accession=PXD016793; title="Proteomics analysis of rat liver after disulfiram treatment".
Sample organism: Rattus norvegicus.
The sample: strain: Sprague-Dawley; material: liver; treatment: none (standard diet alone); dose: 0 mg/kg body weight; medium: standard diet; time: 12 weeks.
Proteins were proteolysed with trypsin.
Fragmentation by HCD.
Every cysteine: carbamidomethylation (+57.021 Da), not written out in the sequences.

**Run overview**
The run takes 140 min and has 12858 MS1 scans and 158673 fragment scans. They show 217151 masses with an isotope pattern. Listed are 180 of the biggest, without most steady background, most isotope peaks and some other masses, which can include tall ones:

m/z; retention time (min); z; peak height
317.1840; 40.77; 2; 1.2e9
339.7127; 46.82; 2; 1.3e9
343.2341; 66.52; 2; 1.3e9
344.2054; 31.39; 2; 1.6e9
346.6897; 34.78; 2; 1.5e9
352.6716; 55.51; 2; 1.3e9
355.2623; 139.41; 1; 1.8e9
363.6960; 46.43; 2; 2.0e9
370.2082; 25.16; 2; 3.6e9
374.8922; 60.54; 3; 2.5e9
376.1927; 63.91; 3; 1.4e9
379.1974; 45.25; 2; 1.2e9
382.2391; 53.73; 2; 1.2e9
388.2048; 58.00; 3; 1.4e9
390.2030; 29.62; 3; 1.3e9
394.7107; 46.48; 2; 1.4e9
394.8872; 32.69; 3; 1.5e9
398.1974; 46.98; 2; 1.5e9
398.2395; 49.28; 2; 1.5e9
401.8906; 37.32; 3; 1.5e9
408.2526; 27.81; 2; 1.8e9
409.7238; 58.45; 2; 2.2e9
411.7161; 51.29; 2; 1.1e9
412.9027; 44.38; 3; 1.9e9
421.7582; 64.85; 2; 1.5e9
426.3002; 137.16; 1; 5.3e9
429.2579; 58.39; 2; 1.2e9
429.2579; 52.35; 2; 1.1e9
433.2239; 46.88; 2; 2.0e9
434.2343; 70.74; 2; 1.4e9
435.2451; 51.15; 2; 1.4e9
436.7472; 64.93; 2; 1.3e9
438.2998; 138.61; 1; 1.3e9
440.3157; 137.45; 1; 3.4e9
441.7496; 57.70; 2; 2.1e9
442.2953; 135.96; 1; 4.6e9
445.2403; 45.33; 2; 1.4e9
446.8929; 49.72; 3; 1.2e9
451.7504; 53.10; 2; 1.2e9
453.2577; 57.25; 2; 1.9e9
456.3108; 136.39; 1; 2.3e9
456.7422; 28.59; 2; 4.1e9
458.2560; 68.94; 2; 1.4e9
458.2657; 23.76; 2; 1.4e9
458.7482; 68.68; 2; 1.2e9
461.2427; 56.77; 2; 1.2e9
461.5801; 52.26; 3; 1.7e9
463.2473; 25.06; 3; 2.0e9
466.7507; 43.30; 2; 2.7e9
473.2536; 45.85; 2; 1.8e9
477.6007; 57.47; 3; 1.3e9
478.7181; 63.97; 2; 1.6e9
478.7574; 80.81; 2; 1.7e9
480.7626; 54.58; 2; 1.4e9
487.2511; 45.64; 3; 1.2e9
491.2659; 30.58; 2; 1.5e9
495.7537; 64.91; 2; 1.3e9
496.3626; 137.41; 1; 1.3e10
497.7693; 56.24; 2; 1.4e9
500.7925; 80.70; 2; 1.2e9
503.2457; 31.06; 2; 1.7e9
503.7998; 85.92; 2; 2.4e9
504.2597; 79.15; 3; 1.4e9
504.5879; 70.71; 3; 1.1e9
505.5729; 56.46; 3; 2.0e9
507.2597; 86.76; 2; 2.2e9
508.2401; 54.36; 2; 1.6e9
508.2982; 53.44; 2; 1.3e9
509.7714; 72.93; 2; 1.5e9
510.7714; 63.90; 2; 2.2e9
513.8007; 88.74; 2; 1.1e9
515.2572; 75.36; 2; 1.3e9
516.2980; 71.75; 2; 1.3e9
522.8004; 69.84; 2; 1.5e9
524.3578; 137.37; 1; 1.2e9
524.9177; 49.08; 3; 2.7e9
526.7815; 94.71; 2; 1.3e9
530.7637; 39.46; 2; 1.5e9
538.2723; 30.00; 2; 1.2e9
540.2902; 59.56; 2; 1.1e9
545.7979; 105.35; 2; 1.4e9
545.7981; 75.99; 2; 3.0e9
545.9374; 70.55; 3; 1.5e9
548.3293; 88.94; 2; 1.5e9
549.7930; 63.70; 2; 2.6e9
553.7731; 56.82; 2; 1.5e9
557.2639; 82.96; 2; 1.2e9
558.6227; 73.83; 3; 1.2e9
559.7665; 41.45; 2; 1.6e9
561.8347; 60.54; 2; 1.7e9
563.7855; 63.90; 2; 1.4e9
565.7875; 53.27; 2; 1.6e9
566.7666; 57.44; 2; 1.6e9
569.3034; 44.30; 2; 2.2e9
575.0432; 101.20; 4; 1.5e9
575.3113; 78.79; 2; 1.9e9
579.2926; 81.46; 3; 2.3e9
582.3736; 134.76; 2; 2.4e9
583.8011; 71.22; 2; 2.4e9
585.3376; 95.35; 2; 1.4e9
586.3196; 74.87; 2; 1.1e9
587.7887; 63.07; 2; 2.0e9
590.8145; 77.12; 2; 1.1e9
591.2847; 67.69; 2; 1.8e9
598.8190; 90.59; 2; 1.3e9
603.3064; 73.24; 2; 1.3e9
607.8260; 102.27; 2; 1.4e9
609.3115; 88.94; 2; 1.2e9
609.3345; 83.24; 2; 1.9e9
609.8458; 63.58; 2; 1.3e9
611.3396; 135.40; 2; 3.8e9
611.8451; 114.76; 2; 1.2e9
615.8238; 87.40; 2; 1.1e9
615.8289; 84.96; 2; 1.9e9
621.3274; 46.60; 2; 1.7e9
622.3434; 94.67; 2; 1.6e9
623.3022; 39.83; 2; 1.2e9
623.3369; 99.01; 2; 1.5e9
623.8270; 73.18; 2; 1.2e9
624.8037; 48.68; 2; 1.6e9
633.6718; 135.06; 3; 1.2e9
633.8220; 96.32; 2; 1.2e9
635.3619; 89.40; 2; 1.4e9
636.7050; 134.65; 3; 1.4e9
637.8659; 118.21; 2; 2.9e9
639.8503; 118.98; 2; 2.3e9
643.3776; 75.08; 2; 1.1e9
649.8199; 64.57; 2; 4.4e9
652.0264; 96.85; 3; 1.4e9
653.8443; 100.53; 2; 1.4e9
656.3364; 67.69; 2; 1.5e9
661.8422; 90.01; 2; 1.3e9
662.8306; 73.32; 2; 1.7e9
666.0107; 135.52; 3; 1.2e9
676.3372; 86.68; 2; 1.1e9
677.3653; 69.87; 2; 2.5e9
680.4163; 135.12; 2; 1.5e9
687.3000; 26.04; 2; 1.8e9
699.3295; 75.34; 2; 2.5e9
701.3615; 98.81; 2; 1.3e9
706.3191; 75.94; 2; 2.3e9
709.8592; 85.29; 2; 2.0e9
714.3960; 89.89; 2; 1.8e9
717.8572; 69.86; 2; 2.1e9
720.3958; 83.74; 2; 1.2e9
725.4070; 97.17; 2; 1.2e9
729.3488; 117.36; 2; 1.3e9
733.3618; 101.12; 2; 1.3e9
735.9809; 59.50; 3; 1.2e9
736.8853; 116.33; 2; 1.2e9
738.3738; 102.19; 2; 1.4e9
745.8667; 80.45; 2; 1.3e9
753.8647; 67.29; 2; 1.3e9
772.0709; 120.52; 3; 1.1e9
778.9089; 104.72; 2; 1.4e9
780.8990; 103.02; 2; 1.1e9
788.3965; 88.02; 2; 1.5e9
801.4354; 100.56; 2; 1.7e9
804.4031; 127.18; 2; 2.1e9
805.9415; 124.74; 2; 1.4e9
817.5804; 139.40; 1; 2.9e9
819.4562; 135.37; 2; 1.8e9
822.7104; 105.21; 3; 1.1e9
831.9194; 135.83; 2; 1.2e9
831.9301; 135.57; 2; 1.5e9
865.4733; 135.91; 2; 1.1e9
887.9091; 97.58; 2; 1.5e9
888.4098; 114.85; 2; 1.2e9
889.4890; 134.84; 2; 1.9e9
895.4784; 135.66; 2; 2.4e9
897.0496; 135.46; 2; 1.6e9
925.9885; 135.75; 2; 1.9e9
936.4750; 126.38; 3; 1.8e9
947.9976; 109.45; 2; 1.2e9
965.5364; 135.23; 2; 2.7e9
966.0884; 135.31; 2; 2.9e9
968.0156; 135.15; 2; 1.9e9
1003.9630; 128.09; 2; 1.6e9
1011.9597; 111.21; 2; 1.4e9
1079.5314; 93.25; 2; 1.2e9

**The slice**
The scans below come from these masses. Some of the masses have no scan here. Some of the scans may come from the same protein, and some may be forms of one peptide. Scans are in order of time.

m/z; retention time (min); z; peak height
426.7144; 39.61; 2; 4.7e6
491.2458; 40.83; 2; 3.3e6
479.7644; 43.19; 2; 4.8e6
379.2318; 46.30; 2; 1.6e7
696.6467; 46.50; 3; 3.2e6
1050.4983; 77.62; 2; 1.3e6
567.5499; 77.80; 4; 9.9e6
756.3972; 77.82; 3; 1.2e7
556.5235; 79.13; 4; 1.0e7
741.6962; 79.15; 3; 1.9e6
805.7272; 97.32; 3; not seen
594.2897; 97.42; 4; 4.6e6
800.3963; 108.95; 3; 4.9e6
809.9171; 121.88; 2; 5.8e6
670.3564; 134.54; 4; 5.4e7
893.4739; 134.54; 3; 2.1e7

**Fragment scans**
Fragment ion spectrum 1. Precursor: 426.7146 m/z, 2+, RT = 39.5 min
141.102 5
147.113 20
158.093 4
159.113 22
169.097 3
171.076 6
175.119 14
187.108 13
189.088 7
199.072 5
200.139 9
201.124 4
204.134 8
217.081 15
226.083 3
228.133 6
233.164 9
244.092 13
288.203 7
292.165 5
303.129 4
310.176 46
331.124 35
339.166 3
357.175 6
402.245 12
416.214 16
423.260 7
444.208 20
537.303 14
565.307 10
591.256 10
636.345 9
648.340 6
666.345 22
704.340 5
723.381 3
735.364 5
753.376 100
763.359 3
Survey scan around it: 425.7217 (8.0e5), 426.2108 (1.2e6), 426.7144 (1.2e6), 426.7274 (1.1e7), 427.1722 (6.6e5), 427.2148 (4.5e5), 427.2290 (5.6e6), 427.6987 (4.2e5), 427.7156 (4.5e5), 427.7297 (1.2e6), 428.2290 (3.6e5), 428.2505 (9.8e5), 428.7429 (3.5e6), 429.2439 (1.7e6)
Putative IDs:
- ESAYNLR, probability 99%
Fragment ions:
158.093  y1-NH3
175.119  y1
189.088  a2
199.072  b2-H2O
217.081  b2
288.203  y2
402.245  y3
565.307  y4
636.345  y5
723.381  y6

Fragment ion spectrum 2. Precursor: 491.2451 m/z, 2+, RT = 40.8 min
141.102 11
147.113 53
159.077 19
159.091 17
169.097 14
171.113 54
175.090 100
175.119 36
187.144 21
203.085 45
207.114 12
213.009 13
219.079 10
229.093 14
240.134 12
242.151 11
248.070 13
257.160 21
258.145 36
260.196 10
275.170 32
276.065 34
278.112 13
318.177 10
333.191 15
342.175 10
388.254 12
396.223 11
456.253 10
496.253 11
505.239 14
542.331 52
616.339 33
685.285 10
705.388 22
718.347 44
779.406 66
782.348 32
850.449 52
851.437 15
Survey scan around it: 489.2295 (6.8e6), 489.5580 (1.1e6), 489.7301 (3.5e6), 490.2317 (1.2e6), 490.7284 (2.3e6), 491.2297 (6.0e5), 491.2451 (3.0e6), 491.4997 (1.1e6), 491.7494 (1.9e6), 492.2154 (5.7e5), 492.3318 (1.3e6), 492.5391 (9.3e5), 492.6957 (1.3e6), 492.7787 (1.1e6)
Putative IDs:
- MAYNNIQK, probability 99%
Fragment ions:
147.113  y1
175.090  a2
203.085  b2
229.093  internal NN
242.151  internal IQ
257.160  y2-H2O
258.145  y2-NH3
275.170  y2
278.112  internal YN
342.175  internal NNI
388.254  y3
505.239  internal YNNI
616.339  y5
779.406  y6
850.449  y7

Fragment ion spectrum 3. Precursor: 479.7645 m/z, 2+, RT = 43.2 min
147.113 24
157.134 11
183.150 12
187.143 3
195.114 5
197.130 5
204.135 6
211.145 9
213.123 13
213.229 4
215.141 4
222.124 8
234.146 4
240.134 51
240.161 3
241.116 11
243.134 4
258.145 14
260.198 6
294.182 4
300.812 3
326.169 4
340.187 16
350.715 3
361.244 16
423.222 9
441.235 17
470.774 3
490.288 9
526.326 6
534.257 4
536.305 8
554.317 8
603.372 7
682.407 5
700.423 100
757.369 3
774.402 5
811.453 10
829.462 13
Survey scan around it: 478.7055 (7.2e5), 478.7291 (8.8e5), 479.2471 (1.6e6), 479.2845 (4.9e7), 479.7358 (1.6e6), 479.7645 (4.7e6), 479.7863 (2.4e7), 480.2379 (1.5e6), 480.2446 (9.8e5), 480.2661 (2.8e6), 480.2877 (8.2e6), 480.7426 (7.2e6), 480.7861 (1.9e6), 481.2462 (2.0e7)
Putative IDs:
- EEPNKTLK, probability 95%
Fragment ions:
147.113  y1
350.715  y6^2+
361.244  y3
441.235  internal PNKT
554.317  internal PNKTL
603.372  y5
682.407  y6-H2O
700.423  y6
811.453  y7-H2O
829.462  y7

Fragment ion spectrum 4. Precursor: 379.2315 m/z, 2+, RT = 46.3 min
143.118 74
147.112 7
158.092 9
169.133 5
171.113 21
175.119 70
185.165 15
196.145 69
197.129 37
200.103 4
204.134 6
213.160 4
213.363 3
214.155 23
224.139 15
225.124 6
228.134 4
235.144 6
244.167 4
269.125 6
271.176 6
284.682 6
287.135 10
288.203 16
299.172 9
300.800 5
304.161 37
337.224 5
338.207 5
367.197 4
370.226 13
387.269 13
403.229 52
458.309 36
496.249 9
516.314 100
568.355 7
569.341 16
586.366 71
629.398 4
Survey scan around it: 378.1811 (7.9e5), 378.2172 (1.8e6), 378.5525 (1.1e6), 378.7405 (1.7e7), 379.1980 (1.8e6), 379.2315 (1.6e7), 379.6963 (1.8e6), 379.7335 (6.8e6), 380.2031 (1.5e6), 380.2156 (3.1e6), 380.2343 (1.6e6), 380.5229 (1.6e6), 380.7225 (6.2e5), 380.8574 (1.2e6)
Putative IDs:
- GLAEVLR, probability 85%
Fragment ions:
143.118  a2
158.092  y1-NH3
171.113  b2
175.119  y1
185.165  internal VL-CO
213.160  internal VL
214.155  a3
224.139  b3-H2O
271.176  y2-NH3
288.203  y2
370.226  precursor-H2O^2+
387.269  y3
516.314  y4
569.341  y5-H2O

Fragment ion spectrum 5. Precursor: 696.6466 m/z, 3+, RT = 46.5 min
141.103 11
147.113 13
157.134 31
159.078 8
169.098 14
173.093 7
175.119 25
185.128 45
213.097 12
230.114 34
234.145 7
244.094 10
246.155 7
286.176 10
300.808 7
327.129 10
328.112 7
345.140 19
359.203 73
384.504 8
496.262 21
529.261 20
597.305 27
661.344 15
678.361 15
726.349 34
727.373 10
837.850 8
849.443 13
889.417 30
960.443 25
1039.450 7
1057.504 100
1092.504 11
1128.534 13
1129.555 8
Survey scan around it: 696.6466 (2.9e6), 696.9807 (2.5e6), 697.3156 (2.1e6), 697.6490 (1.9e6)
Putative IDs:
- LATQN[Deamidated]GDGSDAPAYETHPSR, probability 90%
Fragment ions:
141.103  internal AP-CO
157.134  a2
169.098  internal AP
173.093  internal AT
175.119  y1
185.128  b2
230.114  internal TQ
244.094  internal QN[Deamidated]
286.176  b3
327.129  internal TQN[Deamidated]-H2O
345.140  internal TQN[Deamidated]
359.203  y3
496.262  y4
529.261  b5
597.305  y5
726.349  y6
837.850  y16^2+
889.417  y7
960.443  y8
1057.504  y9
1128.534  y10

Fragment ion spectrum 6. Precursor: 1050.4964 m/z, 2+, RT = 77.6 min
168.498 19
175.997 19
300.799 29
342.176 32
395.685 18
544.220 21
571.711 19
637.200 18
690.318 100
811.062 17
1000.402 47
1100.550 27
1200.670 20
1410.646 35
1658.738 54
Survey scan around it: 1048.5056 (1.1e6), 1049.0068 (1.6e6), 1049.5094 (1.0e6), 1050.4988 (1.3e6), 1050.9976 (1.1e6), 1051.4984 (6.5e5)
Putative IDs:
- GDFTAHENQPSLLPTGCQK, probability 60%
Fragment ions:
544.220  internal PTGCQ
690.318  y6
1000.402  b9
1410.646  b13

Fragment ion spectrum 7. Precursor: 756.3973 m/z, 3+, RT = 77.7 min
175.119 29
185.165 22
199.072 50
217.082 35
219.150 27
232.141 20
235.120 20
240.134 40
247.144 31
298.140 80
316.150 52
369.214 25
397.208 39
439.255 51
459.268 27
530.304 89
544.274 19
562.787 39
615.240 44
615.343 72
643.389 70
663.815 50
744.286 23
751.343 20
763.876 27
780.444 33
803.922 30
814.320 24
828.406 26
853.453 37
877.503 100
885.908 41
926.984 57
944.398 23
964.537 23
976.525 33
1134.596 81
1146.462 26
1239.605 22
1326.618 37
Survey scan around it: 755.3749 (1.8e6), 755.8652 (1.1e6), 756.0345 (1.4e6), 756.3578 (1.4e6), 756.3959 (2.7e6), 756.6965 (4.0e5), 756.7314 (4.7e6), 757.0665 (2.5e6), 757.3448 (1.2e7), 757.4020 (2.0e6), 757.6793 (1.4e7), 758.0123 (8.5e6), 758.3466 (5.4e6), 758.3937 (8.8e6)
Putative IDs:
- ESVVFVQTDKPMYKPGQSVK, probability 90%
Fragment ions:
199.072  b2-H2O
217.082  b2
298.140  b3-H2O
316.150  b3
397.208  b4-H2O
544.274  b5-H2O
615.343  y6
803.922  y14^2+
853.453  y15^2+
926.984  y16^2+
976.525  y17^2+
1134.596  y10

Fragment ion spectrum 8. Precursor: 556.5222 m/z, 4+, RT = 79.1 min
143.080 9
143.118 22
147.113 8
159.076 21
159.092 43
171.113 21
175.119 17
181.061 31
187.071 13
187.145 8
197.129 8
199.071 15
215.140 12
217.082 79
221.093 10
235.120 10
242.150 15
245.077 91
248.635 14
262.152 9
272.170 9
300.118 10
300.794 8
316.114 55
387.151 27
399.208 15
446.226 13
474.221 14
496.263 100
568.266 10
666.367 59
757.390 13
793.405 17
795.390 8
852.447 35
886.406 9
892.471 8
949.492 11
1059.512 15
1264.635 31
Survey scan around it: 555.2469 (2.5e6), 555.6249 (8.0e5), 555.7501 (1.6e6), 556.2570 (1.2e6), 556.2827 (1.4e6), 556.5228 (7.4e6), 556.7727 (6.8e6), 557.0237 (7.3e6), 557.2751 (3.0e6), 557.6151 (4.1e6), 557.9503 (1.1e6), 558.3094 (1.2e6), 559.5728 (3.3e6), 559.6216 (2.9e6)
Putative IDs:
- DEAAVAAGHHPDSLWGLPHSR, probability 99%
Fragment ions:
143.080  internal AA
143.118  internal AV-CO
159.092  immonium W
171.113  internal AV
175.119  y1
217.082  a2
235.120  internal HP
242.150  internal AAV
245.077  b2
248.635  y4^2+
262.152  y2
300.118  internal PDS
316.114  b3
387.151  b4
399.208  y3
496.263  y4
666.367  y6
852.447  y7
1264.635  y11

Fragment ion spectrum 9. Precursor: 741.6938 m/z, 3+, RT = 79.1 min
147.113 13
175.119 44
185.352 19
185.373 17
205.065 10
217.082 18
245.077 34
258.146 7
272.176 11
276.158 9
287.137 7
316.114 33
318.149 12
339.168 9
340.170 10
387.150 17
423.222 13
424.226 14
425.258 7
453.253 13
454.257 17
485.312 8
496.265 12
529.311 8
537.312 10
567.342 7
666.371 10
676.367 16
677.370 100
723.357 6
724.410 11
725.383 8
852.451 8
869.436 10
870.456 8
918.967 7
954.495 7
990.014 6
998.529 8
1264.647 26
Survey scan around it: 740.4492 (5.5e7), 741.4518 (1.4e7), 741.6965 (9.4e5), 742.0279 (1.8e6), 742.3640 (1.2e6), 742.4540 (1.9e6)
Same neutral mass as scan 8, in a different charge state and at about the same time. The peaks in common include scan 8's b2, b3, b4, y1, y4, y6, y7 and y11.
Putative IDs:
- DEAAVAAGHHPDSLWGLPHSR, probability 90%
Fragment ions:
175.119  y1
217.082  a2
245.077  b2
316.114  b3
387.150  b4
496.265  y4
666.371  y6
852.451  y7
869.436  y16^2+
918.967  y17^2+
954.495  y18^2+
990.014  y19^2+
1264.647  y11

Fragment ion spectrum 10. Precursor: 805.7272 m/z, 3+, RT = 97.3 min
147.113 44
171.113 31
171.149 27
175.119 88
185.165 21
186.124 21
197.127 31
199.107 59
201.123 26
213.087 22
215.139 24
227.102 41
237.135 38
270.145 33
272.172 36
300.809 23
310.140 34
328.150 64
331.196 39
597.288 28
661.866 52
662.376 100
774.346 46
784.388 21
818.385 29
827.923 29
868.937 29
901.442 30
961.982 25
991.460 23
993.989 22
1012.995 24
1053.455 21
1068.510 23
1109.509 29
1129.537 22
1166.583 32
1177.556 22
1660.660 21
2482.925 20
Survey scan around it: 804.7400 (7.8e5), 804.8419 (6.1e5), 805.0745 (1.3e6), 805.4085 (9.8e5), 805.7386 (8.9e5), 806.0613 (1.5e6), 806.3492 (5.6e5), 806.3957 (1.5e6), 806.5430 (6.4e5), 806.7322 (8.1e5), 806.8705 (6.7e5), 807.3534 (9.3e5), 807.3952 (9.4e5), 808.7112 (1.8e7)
Putative IDs:
- TPETSVM[Oxidation]SEDPISNLCRPPLR, probability 90%
Fragment ions:
171.113  a2
175.119  y1
199.107  b2
310.140  b3-H2O
328.150  b3
597.288  b6-H2O
661.866  y11^2+
784.388  precursor-CH4SO^3+
993.989  y17^2+

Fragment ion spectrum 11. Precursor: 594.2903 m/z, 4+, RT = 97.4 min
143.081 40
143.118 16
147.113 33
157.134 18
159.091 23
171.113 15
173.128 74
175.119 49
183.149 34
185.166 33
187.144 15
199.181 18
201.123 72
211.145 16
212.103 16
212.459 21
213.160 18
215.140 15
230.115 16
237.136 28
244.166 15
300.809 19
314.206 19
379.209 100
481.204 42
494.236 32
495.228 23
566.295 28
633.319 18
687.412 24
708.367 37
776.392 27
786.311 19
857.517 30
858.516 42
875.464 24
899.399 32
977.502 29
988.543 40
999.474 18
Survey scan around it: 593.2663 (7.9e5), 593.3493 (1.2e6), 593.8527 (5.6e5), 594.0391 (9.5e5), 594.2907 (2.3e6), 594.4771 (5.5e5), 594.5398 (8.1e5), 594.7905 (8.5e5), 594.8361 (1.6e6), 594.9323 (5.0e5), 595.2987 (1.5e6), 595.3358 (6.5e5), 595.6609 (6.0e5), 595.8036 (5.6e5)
Putative IDs:
- AAQDSDLVKHEVDQELTDGFR at M+1, probability 90%
Fragment ions:
143.081  b2
175.119  y1
379.209  y3
481.204  internal HEVD
494.236  y4
708.367  y6

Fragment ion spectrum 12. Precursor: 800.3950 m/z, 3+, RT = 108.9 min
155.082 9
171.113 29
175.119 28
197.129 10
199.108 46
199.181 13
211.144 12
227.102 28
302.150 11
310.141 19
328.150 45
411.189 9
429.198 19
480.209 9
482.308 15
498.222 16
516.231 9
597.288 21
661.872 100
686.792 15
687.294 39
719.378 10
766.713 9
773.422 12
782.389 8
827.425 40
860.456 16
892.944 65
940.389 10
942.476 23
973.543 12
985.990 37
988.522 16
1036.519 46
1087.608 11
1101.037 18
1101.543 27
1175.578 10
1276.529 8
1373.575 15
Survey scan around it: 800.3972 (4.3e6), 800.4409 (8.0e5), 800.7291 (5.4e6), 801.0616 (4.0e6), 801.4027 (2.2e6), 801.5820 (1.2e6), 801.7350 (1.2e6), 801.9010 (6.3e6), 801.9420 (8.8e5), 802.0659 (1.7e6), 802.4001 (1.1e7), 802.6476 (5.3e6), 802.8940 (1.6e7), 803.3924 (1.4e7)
Against scan 10, this peptide measures about 16.00 Da lighter. Shared peaks include scan 10's b2, b3, y1 and y11^2+. Shifted by that mass, divided by the ion's charge: scan 10's y17^2+ to 985.990.
Putative IDs:
- TPETSVMSEDPISNLCRPPLR, probability 99%
Fragment ions:
171.113  a2
175.119  y1
199.108  b2
211.144  internal PI
227.102  internal PE
310.141  b3-H2O
328.150  b3
411.189  b4-H2O
429.198  b4
482.308  y4
498.222  b5-H2O
516.231  b5
597.288  b6-H2O
661.872  y11^2+
766.713  y20^3+
827.425  y14^2+
892.944  y15^2+
942.476  y16^2+
985.990  y17^2+
1036.519  y18^2+
1101.037  y19^2+
1101.543  y19^2+ M+1

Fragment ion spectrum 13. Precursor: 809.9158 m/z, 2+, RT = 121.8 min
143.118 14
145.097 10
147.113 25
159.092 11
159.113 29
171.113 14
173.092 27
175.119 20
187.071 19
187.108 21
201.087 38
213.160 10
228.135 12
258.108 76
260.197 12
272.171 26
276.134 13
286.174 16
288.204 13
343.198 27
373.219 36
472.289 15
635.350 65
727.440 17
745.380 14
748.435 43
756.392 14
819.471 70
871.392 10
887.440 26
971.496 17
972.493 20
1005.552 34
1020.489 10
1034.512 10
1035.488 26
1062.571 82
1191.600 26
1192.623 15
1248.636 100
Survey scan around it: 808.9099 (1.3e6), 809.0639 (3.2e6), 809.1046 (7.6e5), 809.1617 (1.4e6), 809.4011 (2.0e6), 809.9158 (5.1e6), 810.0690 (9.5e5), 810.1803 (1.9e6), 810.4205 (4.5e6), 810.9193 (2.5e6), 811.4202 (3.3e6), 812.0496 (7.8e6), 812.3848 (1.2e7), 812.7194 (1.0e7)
Putative IDs:
- AEGLGEGWAIYVTPR, probability 99%
Fragment ions:
143.118  internal GL-CO
159.092  immonium W
171.113  internal GL
173.092  a2
175.119  y1
187.071  internal EG
201.087  b2
228.135  internal GLG
258.108  b3
272.171  y2
373.219  y3
472.289  y4
635.350  y5
748.435  y6
819.471  y7
871.392  b9
1005.552  y8
1062.571  y9
1248.636  y11

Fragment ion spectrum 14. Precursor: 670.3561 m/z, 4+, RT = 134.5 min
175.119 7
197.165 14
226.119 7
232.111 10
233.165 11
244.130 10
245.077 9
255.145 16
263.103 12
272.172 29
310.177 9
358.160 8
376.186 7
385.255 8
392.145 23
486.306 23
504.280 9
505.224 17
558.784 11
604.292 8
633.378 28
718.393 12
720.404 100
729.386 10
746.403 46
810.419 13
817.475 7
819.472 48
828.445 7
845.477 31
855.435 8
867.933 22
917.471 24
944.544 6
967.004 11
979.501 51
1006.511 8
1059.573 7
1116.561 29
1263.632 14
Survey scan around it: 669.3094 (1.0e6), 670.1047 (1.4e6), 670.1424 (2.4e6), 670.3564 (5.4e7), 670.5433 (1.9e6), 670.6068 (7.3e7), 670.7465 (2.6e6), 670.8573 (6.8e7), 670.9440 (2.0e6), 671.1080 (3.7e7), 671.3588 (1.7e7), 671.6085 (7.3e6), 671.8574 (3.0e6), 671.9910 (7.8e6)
Putative IDs:
- KLFDELVVDKDLFHCVSFTIPR, probability 99%
Fragment ions:
175.119  y1
244.130  b4-NH3^2+
245.077  internal DE
255.145  y2-NH3
263.103  internal FD
272.172  y2
358.160  internal DEL
376.186  internal LFD
385.255  y3
392.145  internal FDE
486.306  y4
504.280  b4
558.784  y9^2+
633.378  y5
720.404  y6
729.386  b6-NH3
746.403  b6
810.419  y13^2+
819.472  y7
828.445  b7-NH3
845.477  b7
867.933  y14^2+
917.471  y15^2+
944.544  b8
967.004  y16^2+
979.501  y8
1059.573  b9
1116.561  y9
1263.632  y10

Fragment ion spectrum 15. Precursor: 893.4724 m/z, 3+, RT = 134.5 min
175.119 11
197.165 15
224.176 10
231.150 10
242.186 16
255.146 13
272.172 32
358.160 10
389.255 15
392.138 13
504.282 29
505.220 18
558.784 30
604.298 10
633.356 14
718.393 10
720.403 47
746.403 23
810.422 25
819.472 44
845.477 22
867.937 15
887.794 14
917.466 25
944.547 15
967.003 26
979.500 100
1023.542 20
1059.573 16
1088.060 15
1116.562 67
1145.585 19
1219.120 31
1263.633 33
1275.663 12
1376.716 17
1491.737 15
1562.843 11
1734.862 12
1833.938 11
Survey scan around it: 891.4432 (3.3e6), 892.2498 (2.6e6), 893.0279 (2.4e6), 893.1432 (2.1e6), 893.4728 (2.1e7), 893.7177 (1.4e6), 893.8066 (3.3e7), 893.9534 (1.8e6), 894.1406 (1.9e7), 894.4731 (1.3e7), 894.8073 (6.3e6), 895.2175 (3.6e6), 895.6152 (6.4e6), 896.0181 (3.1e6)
The same neutral mass as scan 14, at another charge and at about the same time. Recurring here: that scan's y8, y9, y9^2+, y10, y13^2+, y14^2+, y15^2+ and y16^2+.
Putative IDs:
- KLFDELVVDKDLFHCVSFTIPR, probability 99%
Fragment ions:
175.119  y1
224.176  b2-H2O
242.186  b2
255.146  y2-NH3
272.172  y2
358.160  internal DEL
389.255  b3
504.282  b4
558.784  y9^2+
720.403  y6
746.403  b6
810.422  y13^2+
819.472  y7
845.477  b7
867.937  y14^2+
887.794  precursor-NH3^3+
917.466  y15^2+
944.547  b8
967.003  y16^2+
979.500  y8
1059.573  b9
1088.060  y18^2+
1116.562  y9
1145.585  y19^2+
1219.120  y20^2+
1263.633  y10
1275.663  y21^2+
1376.716  y11
1491.737  y12
1562.843  b13
1734.862  y14
1833.938  y15

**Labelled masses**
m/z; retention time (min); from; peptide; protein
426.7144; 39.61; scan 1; ESAYNLR; Tor1aip1
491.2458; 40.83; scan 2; MAYNNIQK; Tor1aip1
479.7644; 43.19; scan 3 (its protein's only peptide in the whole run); EEPNKTLK; Gprasp2 (rests on one peptide)
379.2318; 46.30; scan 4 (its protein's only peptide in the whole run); GLAEVLR; Kcnh4 (rests on one peptide)
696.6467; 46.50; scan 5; LATQN[Deamidated]GDGSDAPAYETHPSR; Tor1aip1
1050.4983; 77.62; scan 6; GDFTAHENQPSLLPTGCQK (uncertain); Tor1aip1, if the peptide is right
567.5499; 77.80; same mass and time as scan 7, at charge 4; ESVVFVQTDKPMYKPGQSVK; A1i3 (or a close relative)
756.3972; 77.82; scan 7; ESVVFVQTDKPMYKPGQSVK; A1i3 (or a close relative)
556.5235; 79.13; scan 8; DEAAVAAGHHPDSLWGLPHSR; Tor1aip1
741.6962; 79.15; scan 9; DEAAVAAGHHPDSLWGLPHSR; Tor1aip1
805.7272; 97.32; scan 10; TPETSVM[Oxidation]SEDPISNLCRPPLR; Tor1aip1
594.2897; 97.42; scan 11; AAQDSDLVKHEVDQELTDGFR at M+1; Tor1aip1
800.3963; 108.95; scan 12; TPETSVMSEDPISNLCRPPLR; Tor1aip1
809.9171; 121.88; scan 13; AEGLGEGWAIYVTPR; Tor1aip1
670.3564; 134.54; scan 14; KLFDELVVDKDLFHCVSFTIPR; A1i3
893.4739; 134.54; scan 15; KLFDELVVDKDLFHCVSFTIPR; A1i3

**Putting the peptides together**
- Scans 1, 2, 5, 8, 9, 10, 11, 12 and 13: 7 peptides of Torsin-1A-interacting protein 1 (Tor1aip1, Q5PQX1). These scans cover residues 8-22, 32-51, 101-107, 182-202, 247-267, 302-309 and 450-470 of its 583 residues. Scan 6 may belong here too.
- Scans 7, 14 and 15: 2 peptides of Alpha-1-inhibitor 3 (A1i3, P14046). These scans cover residues 72-93 and 126-145 of its 1477 residues. 1 of the peptides could also come from a close relative.